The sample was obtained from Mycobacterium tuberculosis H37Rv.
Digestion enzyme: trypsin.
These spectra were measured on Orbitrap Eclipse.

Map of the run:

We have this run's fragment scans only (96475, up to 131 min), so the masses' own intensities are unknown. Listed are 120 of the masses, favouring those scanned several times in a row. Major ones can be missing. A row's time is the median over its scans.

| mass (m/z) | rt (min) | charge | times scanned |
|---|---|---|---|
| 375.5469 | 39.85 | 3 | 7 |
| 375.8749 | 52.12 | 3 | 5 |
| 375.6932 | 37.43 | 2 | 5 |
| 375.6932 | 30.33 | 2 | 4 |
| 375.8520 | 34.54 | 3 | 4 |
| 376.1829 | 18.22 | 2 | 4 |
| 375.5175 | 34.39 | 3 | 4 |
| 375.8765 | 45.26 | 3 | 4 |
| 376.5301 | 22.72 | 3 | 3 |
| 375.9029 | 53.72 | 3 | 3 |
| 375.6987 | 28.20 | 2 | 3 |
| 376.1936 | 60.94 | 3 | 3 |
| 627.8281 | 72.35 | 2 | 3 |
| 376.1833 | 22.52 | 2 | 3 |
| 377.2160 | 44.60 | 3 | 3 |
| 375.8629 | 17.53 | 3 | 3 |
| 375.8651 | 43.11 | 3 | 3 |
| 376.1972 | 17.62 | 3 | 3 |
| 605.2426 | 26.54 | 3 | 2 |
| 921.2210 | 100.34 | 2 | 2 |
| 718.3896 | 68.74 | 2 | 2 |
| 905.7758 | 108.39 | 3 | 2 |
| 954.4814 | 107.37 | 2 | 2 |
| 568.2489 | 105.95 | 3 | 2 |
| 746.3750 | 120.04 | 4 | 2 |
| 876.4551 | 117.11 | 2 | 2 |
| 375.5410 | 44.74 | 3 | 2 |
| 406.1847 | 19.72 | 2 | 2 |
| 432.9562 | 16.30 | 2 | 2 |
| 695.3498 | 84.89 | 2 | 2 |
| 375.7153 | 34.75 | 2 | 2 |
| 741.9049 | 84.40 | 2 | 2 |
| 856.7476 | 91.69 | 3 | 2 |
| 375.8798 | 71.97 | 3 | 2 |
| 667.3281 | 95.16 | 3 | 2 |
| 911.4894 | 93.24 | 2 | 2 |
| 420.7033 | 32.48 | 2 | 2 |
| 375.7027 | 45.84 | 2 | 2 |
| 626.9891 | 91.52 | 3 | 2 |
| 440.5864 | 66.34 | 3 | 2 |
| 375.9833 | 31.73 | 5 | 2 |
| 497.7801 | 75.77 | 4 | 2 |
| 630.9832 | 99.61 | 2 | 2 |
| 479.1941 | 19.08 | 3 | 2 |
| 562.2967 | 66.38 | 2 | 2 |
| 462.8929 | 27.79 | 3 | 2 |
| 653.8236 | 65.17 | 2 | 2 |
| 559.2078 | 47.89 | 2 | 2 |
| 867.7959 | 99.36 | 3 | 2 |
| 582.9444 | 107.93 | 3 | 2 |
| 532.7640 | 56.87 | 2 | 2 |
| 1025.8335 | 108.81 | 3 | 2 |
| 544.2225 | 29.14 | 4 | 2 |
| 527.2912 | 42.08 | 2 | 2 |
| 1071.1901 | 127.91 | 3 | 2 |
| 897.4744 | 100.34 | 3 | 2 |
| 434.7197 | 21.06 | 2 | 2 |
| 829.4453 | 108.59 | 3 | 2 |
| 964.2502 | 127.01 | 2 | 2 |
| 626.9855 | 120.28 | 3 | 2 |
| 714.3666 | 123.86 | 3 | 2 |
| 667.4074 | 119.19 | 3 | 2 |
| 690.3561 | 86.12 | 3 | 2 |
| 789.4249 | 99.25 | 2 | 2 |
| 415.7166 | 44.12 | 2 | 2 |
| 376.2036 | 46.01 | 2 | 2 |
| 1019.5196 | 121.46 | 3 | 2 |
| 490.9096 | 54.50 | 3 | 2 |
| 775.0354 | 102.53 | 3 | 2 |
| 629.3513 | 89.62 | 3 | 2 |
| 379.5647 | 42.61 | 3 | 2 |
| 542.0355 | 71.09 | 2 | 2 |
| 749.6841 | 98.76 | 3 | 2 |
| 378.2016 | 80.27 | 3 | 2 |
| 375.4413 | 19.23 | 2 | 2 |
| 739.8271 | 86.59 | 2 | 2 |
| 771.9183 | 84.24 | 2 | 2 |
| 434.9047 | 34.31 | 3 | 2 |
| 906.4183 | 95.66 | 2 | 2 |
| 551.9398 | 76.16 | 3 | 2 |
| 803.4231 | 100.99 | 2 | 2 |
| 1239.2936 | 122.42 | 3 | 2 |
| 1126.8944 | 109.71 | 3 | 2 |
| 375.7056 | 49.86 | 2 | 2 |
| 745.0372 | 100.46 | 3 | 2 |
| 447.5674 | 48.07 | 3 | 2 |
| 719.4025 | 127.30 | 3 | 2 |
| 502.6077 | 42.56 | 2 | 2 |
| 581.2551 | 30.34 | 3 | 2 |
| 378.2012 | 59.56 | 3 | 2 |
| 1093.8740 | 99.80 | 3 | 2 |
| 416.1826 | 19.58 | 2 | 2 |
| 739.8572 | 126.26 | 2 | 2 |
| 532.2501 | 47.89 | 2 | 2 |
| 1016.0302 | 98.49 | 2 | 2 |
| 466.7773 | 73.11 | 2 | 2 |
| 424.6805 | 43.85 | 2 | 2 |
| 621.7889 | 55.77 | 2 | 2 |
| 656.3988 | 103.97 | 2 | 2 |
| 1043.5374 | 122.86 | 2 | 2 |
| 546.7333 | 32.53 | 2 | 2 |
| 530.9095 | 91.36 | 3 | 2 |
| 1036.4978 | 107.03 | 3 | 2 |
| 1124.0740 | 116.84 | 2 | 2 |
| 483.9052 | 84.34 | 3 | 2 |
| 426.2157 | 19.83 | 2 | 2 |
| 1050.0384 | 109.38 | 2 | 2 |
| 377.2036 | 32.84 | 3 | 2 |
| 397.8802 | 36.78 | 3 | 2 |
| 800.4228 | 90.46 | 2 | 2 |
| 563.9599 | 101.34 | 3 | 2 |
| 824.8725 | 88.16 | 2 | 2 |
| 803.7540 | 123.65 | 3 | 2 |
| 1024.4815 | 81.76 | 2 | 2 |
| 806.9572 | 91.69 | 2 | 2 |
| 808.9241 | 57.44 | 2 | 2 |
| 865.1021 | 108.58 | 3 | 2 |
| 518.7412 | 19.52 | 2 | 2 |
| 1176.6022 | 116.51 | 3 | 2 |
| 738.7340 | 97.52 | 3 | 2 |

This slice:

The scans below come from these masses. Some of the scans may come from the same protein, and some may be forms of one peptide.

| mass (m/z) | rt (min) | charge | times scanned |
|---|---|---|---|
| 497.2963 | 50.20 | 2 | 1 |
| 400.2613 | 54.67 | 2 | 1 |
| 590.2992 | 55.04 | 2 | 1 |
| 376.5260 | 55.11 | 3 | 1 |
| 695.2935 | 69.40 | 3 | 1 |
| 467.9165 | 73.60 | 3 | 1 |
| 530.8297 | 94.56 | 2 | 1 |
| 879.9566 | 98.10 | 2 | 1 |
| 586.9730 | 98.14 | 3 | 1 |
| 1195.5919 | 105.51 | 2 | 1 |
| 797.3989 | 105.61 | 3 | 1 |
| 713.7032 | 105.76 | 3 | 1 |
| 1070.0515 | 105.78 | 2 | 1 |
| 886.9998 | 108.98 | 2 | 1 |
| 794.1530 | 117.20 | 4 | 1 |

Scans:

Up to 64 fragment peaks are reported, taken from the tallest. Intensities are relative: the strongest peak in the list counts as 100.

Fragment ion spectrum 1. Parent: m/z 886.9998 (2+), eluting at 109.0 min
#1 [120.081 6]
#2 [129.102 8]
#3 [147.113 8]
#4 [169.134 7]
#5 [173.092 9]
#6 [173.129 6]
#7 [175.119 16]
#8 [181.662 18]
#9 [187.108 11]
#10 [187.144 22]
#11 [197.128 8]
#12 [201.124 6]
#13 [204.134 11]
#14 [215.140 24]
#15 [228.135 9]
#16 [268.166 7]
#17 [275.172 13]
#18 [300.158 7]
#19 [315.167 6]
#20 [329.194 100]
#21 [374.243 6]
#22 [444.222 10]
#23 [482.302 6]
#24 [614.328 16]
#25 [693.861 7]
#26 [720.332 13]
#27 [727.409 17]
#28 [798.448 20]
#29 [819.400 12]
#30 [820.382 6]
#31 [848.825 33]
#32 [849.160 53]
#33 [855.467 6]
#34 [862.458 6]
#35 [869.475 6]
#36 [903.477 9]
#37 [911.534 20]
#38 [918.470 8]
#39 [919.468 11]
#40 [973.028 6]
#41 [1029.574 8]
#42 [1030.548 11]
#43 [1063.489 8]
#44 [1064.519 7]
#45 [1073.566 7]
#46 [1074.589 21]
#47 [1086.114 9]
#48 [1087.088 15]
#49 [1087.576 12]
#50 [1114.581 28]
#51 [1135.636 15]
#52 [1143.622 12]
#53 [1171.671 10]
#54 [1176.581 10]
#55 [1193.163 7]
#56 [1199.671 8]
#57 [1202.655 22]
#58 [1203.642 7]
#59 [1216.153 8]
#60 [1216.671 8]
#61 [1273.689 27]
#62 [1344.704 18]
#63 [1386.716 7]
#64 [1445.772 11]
Leading candidate: TLITAAQYLALGIDPGR [secure]
Peak annotations: 173.092 -> int(TA), 175.119 -> y1, 187.144 -> a2, 197.128 -> b2-H2O, 215.140 -> b2, 329.194 -> y3, 444.222 -> y4, 482.302 -> b5-H2O, 614.328 -> y6, 727.409 -> y7, 798.448 -> y8, 862.458 -> b8, 911.534 -> y9, 1029.574 -> b10-NH3, 1074.589 -> y10, 1199.671 -> b12-NH3, 1202.655 -> y11, 1216.671 -> b12, 1273.689 -> y12, 1344.704 -> y13, 1445.772 -> y14

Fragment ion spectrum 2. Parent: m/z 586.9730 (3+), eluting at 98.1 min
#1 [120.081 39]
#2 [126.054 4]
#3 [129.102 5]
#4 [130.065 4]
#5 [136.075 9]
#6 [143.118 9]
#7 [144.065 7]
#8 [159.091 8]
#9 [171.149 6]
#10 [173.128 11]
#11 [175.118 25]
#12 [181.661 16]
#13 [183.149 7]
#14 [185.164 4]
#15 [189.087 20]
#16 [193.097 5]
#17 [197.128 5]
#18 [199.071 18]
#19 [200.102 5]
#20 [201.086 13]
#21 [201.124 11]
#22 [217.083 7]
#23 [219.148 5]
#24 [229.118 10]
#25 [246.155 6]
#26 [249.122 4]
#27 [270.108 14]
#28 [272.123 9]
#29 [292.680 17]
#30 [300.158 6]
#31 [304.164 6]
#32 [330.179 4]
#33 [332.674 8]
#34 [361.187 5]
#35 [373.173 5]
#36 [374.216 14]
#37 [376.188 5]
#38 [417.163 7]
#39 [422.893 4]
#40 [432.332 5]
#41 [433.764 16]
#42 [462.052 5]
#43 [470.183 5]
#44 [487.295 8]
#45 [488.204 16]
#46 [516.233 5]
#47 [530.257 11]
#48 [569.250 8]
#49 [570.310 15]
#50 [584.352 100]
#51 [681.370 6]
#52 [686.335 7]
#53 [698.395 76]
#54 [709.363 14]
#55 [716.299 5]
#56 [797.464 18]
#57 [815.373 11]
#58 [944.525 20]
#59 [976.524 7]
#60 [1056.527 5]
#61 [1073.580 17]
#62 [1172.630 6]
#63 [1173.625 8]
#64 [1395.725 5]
Leading candidate: DTAEAVVEFVNPIQAR [secure]
Peak annotations: 120.081 -> immonium F, 175.118 -> y1, 189.087 -> a2, 199.071 -> b2-H2O, 200.102 -> int(QA), 201.086 -> int(AE), 201.124 -> int(VE-CO), 217.083 -> b2, 229.118 -> int(VE), 246.155 -> y2, 270.108 -> b3-H2O, 272.123 -> int(AEA), 292.680 -> y5²⁺, 300.158 -> int(EAV), 361.187 -> int(FVN), 373.173 -> int(TAEA), 374.216 -> y3, 376.188 -> int(VEF), 417.163 -> b4, 470.183 -> b5-H2O, 487.295 -> y4, 488.204 -> b5, 569.250 -> b6-H2O, 584.352 -> y5, 681.370 -> y6-NH3, 686.335 -> b7, 698.395 -> y6, 797.464 -> y7, 815.373 -> b8, 944.525 -> y8, 1073.580 -> y9, 1172.630 -> y10, 1173.625 -> y10 13C

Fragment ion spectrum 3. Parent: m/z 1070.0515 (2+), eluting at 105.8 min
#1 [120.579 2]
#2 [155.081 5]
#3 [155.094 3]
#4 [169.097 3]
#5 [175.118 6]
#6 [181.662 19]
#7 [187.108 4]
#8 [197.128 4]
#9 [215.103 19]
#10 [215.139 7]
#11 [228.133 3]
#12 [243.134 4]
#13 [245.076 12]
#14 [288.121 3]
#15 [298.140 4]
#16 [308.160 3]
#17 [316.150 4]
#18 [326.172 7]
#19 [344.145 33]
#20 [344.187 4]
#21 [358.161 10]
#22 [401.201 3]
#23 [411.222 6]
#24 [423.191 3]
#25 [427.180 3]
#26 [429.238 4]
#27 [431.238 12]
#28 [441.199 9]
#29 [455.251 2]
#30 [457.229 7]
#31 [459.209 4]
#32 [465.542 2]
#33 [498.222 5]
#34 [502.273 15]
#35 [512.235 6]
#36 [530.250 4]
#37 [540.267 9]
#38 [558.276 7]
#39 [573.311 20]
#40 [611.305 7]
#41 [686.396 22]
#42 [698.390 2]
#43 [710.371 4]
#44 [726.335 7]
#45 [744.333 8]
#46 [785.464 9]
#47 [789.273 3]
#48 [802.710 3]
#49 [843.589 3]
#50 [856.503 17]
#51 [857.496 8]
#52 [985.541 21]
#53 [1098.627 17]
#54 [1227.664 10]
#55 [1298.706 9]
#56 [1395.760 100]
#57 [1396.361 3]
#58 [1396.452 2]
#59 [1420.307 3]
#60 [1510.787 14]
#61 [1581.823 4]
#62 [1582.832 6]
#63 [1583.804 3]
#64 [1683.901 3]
Leading candidate: VDELTADPAELEAVLAAGAQR [secure]
Peak annotations: 169.097 -> int(PA), 175.118 -> y1, 187.108 -> a2, 197.128 -> int(LT-H2O), 215.103 -> b2, 215.139 -> int(LT), 243.134 -> int(EL), 245.076 -> int(DE), 288.121 -> int(TAD), 298.140 -> int(PAE), 316.150 -> a3, 344.145 -> b3, 358.161 -> int(DEL), 401.201 -> int(LTAD), 411.222 -> int(PAEL), 431.238 -> y4, 457.229 -> b4, 459.209 -> int(DELT), 502.273 -> y5, 540.267 -> b5-H2O, 558.276 -> b5, 573.311 -> y6, 611.305 -> b6-H2O, 686.396 -> y7, 698.390 -> y14²⁺, 726.335 -> b7-H2O, 744.333 -> b7, 785.464 -> y8, 856.503 -> y9, 985.541 -> y10, 1098.627 -> y11, 1227.664 -> y12, 1298.706 -> y13, 1395.760 -> y14, 1510.787 -> y15, 1581.823 -> y16, 1582.832 -> y16 13C

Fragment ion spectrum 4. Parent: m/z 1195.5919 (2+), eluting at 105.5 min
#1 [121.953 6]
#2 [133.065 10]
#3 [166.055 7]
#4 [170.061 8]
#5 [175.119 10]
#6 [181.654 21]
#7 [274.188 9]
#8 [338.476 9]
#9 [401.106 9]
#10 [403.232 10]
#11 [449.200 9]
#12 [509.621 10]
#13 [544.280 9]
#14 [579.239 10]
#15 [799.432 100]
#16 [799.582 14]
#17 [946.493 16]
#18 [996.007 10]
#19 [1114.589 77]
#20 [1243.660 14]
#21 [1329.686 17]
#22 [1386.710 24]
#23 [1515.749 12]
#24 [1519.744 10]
Leading candidate: TAIEFWQQGSQPAFPGLEEVR [probable]
Peak annotations: 175.119 -> y1, 274.188 -> y2, 403.232 -> y3, 544.280 -> b5-H2O, 799.432 -> y7, 946.493 -> y8, 1114.589 -> y10, 1329.686 -> y12, 1386.710 -> y13

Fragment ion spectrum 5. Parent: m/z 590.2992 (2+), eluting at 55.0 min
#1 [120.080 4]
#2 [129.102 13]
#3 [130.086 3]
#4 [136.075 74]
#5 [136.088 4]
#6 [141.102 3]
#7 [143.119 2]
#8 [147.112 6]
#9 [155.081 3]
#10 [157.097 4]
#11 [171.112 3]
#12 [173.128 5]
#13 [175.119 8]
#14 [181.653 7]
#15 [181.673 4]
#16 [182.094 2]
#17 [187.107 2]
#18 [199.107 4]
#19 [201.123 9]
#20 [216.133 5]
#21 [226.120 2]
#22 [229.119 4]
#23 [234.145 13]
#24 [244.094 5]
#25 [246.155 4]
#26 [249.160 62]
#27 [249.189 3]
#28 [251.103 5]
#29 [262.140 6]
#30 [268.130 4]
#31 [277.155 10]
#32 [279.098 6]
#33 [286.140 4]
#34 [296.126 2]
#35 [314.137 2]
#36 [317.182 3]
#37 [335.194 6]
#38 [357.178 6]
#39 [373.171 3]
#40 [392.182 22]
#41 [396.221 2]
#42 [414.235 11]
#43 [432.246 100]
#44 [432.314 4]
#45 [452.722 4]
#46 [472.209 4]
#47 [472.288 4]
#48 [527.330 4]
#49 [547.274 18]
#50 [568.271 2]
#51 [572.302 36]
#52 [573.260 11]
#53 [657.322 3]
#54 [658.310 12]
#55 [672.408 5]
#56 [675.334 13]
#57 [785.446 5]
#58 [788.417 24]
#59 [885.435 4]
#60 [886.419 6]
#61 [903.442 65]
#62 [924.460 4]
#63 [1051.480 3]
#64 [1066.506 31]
Leading candidate: IYDLQDPTSK [secure]
Peak annotations: 129.102 -> y1-H2O, 130.086 -> y1-NH3, 136.075 -> immonium Y, 147.112 -> y1, 171.112 -> int(PT-CO), 199.107 -> int(PT), 201.123 -> int(DL-CO), 216.133 -> y2-H2O, 229.119 -> int(DL), 234.145 -> y2, 244.094 -> int(QD), 249.160 -> a2, 251.103 -> int(YD-CO), 268.130 -> int(PTS-H2O), 277.155 -> b2, 279.098 -> int(YD), 286.140 -> int(PTS), 296.126 -> int(DPT-H2O), 314.137 -> int(DPT), 317.182 -> y3-H2O, 335.194 -> y3, 357.178 -> int(DLQ), 392.182 -> b3, 414.235 -> y4-H2O, 432.246 -> y4, 547.274 -> y5, 657.322 -> y6-H2O, 658.310 -> y6-NH3, 675.334 -> y6, 788.417 -> y7, 885.435 -> y8-H2O, 886.419 -> y8-NH3, 903.442 -> y8, 1066.506 -> y9

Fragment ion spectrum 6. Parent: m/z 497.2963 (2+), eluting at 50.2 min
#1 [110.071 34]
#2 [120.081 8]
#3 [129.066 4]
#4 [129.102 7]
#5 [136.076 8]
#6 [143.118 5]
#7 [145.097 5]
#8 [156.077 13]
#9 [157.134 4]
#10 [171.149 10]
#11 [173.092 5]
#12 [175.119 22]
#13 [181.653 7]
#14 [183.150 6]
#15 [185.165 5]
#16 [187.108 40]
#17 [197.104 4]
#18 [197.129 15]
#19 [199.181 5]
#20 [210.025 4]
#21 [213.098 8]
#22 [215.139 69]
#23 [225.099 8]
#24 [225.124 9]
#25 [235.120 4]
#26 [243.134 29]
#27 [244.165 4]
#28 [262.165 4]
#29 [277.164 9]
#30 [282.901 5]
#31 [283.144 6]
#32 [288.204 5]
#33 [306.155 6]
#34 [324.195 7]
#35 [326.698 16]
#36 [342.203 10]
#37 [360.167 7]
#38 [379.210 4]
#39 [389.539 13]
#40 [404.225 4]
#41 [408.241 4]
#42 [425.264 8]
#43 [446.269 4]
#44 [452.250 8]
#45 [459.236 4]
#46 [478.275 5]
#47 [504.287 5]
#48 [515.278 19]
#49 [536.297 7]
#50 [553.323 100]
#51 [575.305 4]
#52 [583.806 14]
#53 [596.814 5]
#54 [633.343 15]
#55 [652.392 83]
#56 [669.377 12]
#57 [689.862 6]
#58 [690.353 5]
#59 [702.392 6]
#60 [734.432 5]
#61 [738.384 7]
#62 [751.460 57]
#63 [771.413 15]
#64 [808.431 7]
Leading candidate: EIVVGAHLR [secure]
Peak annotations: 110.071 -> immonium H, 129.066 -> int(GA), 175.119 -> y1, 215.139 -> a2, 225.124 -> b2-H2O, 243.134 -> b2, 277.164 -> y5²⁺, 288.204 -> y2, 324.195 -> b3-H2O, 326.698 -> y6²⁺, 342.203 -> b3, 379.210 -> int(GAHL), 408.241 -> y3-NH3, 425.264 -> y3, 536.297 -> y5-NH3, 553.323 -> y5, 652.392 -> y6, 734.432 -> y7-NH3, 751.460 -> y7

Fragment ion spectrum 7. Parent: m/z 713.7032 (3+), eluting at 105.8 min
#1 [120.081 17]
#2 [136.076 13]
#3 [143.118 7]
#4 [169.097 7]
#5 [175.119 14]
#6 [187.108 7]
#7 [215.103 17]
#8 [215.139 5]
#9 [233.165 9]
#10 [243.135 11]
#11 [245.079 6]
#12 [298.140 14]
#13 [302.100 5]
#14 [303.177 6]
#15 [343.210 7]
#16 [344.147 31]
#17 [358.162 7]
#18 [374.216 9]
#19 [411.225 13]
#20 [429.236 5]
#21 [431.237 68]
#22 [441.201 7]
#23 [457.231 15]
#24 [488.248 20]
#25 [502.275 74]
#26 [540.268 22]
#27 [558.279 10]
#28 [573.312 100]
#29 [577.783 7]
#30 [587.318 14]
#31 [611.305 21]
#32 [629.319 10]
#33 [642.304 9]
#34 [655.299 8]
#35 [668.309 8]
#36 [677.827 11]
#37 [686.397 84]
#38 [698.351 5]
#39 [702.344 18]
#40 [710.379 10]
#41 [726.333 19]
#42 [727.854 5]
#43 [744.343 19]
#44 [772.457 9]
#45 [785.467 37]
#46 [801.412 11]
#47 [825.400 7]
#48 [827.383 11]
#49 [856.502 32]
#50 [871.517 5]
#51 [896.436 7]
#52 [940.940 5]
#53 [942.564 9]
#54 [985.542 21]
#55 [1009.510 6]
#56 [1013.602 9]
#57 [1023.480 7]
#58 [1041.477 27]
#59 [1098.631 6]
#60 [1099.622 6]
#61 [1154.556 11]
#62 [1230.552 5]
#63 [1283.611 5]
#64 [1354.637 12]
The same neutral mass as scan 3, in a different charge state and at about the same time. The peaks in common include scan 3's y4, y5, y6, y7, y8, y9, y10 and y11.
Leading candidate: VDELTADPAELEAVLAAGAQR [secure]
Peak annotations: 169.097 -> int(PA), 175.119 -> y1, 187.108 -> a2, 215.103 -> b2, 215.139 -> int(LT), 243.135 -> int(EL), 245.079 -> int(DE), 298.140 -> int(PAE), 303.177 -> y2, 344.147 -> b3, 358.162 -> int(DEL), 374.216 -> y3, 411.225 -> int(PAEL), 429.236 -> a4, 431.237 -> y4, 457.231 -> b4, 502.275 -> y5, 540.268 -> b5-H2O, 558.279 -> b5, 573.312 -> y6, 611.305 -> b6-H2O, 629.319 -> b6, 686.397 -> y7, 726.333 -> b7-H2O, 744.343 -> b7, 785.467 -> y8, 856.502 -> y9, 985.542 -> y10, 1041.477 -> b10, 1098.631 -> y11, 1154.556 -> b11, 1283.611 -> b12, 1354.637 -> b13

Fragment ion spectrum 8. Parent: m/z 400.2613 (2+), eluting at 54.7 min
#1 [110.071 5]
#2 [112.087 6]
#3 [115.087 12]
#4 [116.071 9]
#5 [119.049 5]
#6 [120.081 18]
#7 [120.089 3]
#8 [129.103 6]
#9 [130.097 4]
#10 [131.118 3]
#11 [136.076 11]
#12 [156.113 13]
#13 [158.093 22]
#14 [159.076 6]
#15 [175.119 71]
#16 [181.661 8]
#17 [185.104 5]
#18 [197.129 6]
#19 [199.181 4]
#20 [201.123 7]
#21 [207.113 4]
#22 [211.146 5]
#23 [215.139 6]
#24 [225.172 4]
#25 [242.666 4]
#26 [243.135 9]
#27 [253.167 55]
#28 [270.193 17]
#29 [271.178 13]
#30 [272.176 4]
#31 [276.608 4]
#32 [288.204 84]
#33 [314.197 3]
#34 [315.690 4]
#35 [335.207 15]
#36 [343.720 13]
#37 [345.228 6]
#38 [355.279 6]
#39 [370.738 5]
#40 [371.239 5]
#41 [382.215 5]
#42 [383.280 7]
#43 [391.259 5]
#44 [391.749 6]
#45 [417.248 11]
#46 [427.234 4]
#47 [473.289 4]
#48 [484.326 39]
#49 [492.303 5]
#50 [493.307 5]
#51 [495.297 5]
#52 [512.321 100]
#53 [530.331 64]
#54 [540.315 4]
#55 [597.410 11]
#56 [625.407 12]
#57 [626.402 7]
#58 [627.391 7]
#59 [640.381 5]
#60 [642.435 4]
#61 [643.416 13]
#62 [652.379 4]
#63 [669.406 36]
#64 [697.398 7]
Leading candidate: unidentified

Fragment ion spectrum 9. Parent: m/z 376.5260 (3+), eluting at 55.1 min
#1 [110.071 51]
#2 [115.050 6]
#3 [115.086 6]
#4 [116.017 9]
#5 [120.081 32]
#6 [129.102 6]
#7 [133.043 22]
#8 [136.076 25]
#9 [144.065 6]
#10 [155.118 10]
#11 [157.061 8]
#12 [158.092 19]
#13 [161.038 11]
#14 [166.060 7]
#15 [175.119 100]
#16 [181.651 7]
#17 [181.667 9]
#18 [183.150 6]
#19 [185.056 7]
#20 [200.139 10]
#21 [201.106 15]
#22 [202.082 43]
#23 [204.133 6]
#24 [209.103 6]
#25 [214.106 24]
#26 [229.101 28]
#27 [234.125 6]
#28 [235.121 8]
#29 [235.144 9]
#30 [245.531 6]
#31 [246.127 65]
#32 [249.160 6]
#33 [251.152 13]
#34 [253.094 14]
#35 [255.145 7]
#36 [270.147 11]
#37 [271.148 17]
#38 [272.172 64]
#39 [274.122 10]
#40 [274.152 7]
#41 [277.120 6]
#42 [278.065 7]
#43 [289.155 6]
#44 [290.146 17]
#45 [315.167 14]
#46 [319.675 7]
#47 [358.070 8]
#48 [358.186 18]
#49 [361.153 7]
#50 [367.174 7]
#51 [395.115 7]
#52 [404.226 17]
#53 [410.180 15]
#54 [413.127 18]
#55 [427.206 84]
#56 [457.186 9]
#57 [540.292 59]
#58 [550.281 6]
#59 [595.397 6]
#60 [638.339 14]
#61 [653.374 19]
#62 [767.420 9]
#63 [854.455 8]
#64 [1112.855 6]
Leading candidate: C(cam)LSNLIHDR [secure]
Peak annotations: 110.071 -> immonium H, 133.043 -> a1, 158.092 -> y1-NH3, 175.119 -> y1, 202.082 -> int(SN), 214.106 -> y3²⁺, 246.127 -> a2, 251.152 -> int(IH), 253.094 -> int(HD), 274.122 -> b2, 290.146 -> y2, 315.167 -> int(LSN), 361.153 -> b3, 410.180 -> y3-NH3, 427.206 -> y3, 457.186 -> b4-H2O, 540.292 -> y4, 653.374 -> y5, 767.420 -> y6, 854.455 -> y7

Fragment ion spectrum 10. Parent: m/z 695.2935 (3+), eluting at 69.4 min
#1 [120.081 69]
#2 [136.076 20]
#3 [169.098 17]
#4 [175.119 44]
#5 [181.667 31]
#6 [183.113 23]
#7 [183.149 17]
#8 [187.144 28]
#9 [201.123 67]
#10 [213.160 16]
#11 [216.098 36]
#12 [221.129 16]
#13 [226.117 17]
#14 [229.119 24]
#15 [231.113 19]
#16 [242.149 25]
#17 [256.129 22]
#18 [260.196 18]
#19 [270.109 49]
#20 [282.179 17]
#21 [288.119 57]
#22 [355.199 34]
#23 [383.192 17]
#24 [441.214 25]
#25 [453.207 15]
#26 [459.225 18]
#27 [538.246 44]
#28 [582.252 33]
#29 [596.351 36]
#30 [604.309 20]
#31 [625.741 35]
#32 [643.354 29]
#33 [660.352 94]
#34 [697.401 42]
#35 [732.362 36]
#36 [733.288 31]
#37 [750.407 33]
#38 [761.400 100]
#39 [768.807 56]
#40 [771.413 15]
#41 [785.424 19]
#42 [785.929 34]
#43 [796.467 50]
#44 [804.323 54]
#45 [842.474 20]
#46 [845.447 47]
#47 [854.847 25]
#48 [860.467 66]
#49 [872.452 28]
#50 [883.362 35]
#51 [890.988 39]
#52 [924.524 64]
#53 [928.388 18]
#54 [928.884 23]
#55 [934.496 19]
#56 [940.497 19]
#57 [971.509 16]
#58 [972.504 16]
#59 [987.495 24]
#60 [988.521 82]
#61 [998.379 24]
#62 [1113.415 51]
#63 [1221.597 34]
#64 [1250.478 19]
Leading candidate: EVFTAAGGTHDDWDEYDR [secure]
Peak annotations: 120.081 -> immonium F, 136.076 -> immonium Y, 175.119 -> y1, 201.123 -> a2, 216.098 -> int(GGT), 229.119 -> b2, 453.207 -> y3, 459.225 -> b4-H2O, 582.252 -> y4, 625.741 -> y9²⁺, 733.288 -> y12²⁺, 768.807 -> y13²⁺, 804.323 -> y14²⁺, 854.847 -> y15²⁺, 883.362 -> y6, 928.388 -> y16²⁺, 928.884 -> y16²⁺ 13C, 998.379 -> y7, 1113.415 -> y8, 1250.478 -> y9

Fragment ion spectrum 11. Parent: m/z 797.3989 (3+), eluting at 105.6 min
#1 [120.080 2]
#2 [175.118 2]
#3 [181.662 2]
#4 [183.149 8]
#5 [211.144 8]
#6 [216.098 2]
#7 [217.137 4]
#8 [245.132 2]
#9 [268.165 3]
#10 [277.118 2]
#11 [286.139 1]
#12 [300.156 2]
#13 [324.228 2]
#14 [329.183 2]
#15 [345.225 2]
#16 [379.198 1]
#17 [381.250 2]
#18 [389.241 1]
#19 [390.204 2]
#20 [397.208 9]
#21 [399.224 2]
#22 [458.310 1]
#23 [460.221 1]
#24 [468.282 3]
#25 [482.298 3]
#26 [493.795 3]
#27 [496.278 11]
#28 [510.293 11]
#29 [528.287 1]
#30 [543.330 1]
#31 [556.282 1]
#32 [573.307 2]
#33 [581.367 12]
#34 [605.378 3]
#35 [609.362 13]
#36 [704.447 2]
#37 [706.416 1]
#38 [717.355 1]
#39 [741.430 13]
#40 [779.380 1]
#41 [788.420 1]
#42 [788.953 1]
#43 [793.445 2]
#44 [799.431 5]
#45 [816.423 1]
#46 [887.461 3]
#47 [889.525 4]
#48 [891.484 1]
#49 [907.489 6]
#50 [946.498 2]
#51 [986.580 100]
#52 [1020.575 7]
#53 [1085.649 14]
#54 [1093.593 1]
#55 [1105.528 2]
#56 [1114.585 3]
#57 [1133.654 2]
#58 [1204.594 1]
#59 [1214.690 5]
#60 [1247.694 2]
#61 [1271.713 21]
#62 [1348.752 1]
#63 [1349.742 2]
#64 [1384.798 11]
The same neutral mass as scan 4, at another charge and at about the same time. The peaks in common include that scan's y1, y7, y8 and y10.
Leading candidate: TAIEFWQQGSQPAFPGLEEVR [uncertain]
Peak annotations: 120.080 -> immonium F, 175.118 -> y1, 268.165 -> b3-H2O, 397.208 -> b4-H2O, 799.431 -> y7, 946.498 -> y8, 1114.585 -> y10
Probable second peptide in the scan: LPLGEVPGQVFIGLR (2+), giving 211.144 -> b2, 324.228 -> b3, 345.225 -> y3, 381.250 -> b4, 458.310 -> y4, 510.293 -> b5, 605.378 -> y5, 609.362 -> b6, 704.447 -> y6, 706.416 -> b7, 889.525 -> y8, 986.580 -> y9, 1085.649 -> y10, 1214.690 -> y11, 1271.713 -> y12, 1384.798 -> y13

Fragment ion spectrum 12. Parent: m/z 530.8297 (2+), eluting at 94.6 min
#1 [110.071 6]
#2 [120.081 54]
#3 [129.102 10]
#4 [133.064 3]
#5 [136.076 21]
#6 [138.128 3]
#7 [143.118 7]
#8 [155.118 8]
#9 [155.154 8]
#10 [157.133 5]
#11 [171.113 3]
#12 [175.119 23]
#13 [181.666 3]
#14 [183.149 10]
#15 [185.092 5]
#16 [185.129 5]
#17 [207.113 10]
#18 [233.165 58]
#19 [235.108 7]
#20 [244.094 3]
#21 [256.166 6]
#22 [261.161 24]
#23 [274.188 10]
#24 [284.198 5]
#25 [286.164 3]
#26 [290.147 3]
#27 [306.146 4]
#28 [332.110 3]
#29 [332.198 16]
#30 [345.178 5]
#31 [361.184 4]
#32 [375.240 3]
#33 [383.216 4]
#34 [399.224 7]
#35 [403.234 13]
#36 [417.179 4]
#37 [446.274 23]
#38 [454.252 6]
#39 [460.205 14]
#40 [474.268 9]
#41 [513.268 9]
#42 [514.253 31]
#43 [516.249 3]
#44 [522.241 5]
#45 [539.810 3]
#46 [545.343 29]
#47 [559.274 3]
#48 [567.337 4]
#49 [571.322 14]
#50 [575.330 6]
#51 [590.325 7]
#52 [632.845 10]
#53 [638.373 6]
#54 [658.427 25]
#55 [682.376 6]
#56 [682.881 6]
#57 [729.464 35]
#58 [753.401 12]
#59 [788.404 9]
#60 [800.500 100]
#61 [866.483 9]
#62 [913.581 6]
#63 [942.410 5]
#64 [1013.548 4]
Leading candidate: FLAALVGTIR [secure]
Peak annotations: 120.081 -> immonium F, 157.133 -> int(LA-CO), 175.119 -> y1, 185.129 -> int(LA), 233.165 -> a2, 256.166 -> int(LAA), 261.161 -> b2, 284.198 -> int(ALV), 332.198 -> b3, 375.240 -> a4, 403.234 -> b4, 446.274 -> y4, 545.343 -> y5, 658.427 -> y6, 729.464 -> y7, 800.500 -> y8, 913.581 -> y9

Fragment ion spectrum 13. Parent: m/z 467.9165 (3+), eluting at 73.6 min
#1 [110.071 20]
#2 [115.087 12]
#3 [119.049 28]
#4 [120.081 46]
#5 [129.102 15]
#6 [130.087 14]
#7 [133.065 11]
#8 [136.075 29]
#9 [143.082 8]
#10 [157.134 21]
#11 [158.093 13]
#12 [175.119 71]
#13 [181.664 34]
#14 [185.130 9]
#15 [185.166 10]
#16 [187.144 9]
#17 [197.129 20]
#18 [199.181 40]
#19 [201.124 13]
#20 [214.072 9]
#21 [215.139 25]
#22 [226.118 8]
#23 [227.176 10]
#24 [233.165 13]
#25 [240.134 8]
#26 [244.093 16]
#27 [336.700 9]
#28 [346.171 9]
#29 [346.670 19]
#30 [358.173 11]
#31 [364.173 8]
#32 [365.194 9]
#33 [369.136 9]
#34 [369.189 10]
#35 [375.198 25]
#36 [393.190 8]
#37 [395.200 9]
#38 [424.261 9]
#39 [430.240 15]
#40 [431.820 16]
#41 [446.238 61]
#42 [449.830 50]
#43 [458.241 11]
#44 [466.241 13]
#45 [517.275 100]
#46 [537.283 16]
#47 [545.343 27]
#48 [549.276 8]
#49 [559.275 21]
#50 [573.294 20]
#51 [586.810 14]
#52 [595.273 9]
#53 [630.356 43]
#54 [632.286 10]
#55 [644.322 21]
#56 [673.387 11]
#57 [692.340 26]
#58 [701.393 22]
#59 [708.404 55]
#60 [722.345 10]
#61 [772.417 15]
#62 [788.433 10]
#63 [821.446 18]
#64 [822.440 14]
Leading candidate: TTLNEAAALAAAER [probable]
Peak annotations: 158.093 -> y1-NH3, 175.119 -> y1, 358.173 -> y3-NH3, 375.198 -> y3, 446.238 -> y4, 517.275 -> y5, 559.275 -> b5, 630.356 -> y6, 701.393 -> y7, 772.417 -> y8

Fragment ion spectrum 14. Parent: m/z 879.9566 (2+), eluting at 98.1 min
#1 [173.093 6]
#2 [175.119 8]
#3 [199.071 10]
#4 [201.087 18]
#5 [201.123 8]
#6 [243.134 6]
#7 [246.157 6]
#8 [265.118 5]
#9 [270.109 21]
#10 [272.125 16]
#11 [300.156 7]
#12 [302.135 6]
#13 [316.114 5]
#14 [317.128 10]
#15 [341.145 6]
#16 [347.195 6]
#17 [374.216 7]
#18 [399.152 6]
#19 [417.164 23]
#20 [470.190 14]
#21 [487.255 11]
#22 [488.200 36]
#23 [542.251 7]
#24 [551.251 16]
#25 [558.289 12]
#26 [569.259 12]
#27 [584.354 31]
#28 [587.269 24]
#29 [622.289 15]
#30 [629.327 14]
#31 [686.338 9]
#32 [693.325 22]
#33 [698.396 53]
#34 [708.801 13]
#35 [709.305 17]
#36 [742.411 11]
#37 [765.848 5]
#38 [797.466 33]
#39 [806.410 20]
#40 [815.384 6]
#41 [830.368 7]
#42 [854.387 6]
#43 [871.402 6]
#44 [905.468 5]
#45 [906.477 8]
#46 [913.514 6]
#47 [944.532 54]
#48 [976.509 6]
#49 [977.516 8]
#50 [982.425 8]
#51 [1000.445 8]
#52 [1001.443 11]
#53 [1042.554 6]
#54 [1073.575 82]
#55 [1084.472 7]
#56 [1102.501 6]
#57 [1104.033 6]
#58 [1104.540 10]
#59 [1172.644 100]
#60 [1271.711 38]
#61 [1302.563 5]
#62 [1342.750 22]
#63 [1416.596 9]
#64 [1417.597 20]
The same neutral mass as scan 2, in a different charge state and at about the same time. The peaks in common include that scan's y2, y3, y5, y6, y7, y8, y9 and y10.
Leading candidate: DTAEAVVEFVNPIQAR [secure]
Peak annotations: 173.093 -> int(TA), 175.119 -> y1, 199.071 -> b2-H2O, 201.087 -> int(AE), 246.157 -> y2, 270.109 -> b3-H2O, 272.125 -> int(AEA), 300.156 -> int(EAV), 302.135 -> int(TAE), 374.216 -> y3, 399.152 -> b4-H2O, 417.164 -> b4, 470.190 -> b5-H2O, 488.200 -> b5, 569.259 -> b6-H2O, 584.354 -> y5, 587.269 -> b6, 686.338 -> b7, 698.396 -> y6, 797.466 -> y7, 815.384 -> b8, 944.532 -> y8, 1073.575 -> y9, 1172.644 -> y10, 1271.711 -> y11, 1342.750 -> y12
Probable second peptide in the scan: EYAAEHGLETEADIEAVLAAGM(ox)AEK (3+), giving 347.195 -> y3, 551.251 -> y5, 622.289 -> y6, 693.325 -> y7, 806.410 -> y8, 871.402 -> b8, 976.509 -> y10, 1000.445 -> b9, 1416.596 -> b13

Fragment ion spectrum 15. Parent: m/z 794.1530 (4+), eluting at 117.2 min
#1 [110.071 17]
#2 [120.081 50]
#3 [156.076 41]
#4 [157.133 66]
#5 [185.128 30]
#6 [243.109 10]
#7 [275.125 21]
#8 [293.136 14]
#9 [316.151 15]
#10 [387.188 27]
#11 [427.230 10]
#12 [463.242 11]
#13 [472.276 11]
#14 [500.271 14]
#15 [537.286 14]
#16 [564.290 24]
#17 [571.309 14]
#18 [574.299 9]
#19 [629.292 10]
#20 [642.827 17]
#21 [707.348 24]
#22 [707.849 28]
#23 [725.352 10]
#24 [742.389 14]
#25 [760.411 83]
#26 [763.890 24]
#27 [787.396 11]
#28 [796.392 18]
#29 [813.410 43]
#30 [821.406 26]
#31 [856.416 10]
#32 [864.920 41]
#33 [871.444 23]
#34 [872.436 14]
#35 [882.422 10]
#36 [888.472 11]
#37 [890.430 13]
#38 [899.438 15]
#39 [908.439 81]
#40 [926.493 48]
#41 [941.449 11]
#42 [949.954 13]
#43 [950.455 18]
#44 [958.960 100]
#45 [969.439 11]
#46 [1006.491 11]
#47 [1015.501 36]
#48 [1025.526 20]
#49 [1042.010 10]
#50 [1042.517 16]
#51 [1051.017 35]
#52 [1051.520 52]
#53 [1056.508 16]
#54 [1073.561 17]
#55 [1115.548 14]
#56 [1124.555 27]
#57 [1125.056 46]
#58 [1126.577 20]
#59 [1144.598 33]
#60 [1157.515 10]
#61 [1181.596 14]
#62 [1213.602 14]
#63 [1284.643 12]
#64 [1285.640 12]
Leading candidate: ALSDLANQLFALTSSDIEASTHQPVTGLHH [secure]
Peak annotations: 110.071 -> immonium H, 120.081 -> immonium F, 156.076 -> y1, 157.133 -> a2, 185.128 -> b2, 243.109 -> int(NQ), 275.125 -> y2-H2O, 293.136 -> y2, 316.151 -> int(LSD), 387.188 -> b4, 427.230 -> int(LANQ), 463.242 -> y4, 472.276 -> a5, 500.271 -> b5, 564.290 -> y5, 571.309 -> b6, 642.827 -> y12²⁺, 707.348 -> y13²⁺, 707.849 -> y13²⁺ 13C, 760.411 -> y7, 763.890 -> y14²⁺, 813.410 -> b8, 821.406 -> y15²⁺, 864.920 -> y16²⁺, 871.444 -> y8-NH3, 888.472 -> y8, 899.438 -> y17-H2O²⁺, 908.439 -> y17²⁺, 926.493 -> b9, 949.954 -> y18-H2O²⁺, 950.455 -> y18-NH3²⁺, 958.960 -> y18²⁺, 1006.491 -> y19-H2O²⁺, 1015.501 -> y19²⁺, 1025.526 -> y9, 1042.010 -> y20-H2O²⁺, 1042.517 -> y20-NH3²⁺, 1051.017 -> y20²⁺, 1051.520 -> y20²⁺ 13C, 1073.561 -> b10, 1115.548 -> y21-H2O²⁺, 1124.555 -> y21²⁺, 1125.056 -> y21²⁺ 13C, 1126.577 -> y10, 1144.598 -> b11, 1213.602 -> y11, 1284.643 -> y12, 1285.640 -> y12 13C

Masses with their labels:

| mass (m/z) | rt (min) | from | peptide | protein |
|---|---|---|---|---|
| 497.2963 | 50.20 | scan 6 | EIVVGAHLR | Uncharacterized protein (O53462) |
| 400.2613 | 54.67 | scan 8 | unknown | - |
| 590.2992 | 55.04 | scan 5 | IYDLQDPTSK | trpS |
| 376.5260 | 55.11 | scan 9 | C(cam)LSNLIHDR | Uncharacterized protein (O53462) |
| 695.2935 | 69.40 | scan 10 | EVFTAAGGTHDDWDEYDR | Conserved protein (O07754) |
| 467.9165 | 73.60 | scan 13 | TTLNEAAALAAAER | Conserved protein (O07754) |
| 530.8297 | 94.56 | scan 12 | FLAALVGTIR | Uncharacterized protein (O53462) |
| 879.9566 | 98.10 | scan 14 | DTAEAVVEFVNPIQAR | trpS |
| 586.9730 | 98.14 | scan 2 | DTAEAVVEFVNPIQAR | trpS |
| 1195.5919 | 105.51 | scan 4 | TAIEFWQQGSQPAFPGLEEVR | Uncharacterized protein (O53462) |
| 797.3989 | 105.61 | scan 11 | TAIEFWQQGSQPAFPGLEEVR (uncertain) | Uncharacterized protein (O53462), if the peptide is right |
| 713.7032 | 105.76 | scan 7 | VDELTADPAELEAVLAAGAQR | trpS |
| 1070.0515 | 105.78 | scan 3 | VDELTADPAELEAVLAAGAQR | trpS |
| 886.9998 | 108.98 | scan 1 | TLITAAQYLALGIDPGR | trpS |
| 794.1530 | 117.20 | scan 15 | ALSDLANQLFALTSSDIEASTHQPVTGLHH | Rv2632c |

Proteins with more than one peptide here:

- Scans 1, 2, 3, 5, 7 and 14: 4 peptides of Tryptophan--tRNA ligase (trpS, P9WFT3). These scans cover residues 65-81, 192-201 and 280-316 of its 336 residues.
- Scans 4, 6, 9 and 12: 4 peptides of Uncharacterized protein (Rv2016, O53462). These scans cover residues 8-17, 41-49, 74-82 and 101-121 of its 191 residues. Scan 11 may belong here too.
- Scans 10 and 13: 2 peptides of Conserved protein (Rv1875, O07754). These scans cover residues 2-15 and 109-126 of its 147 residues.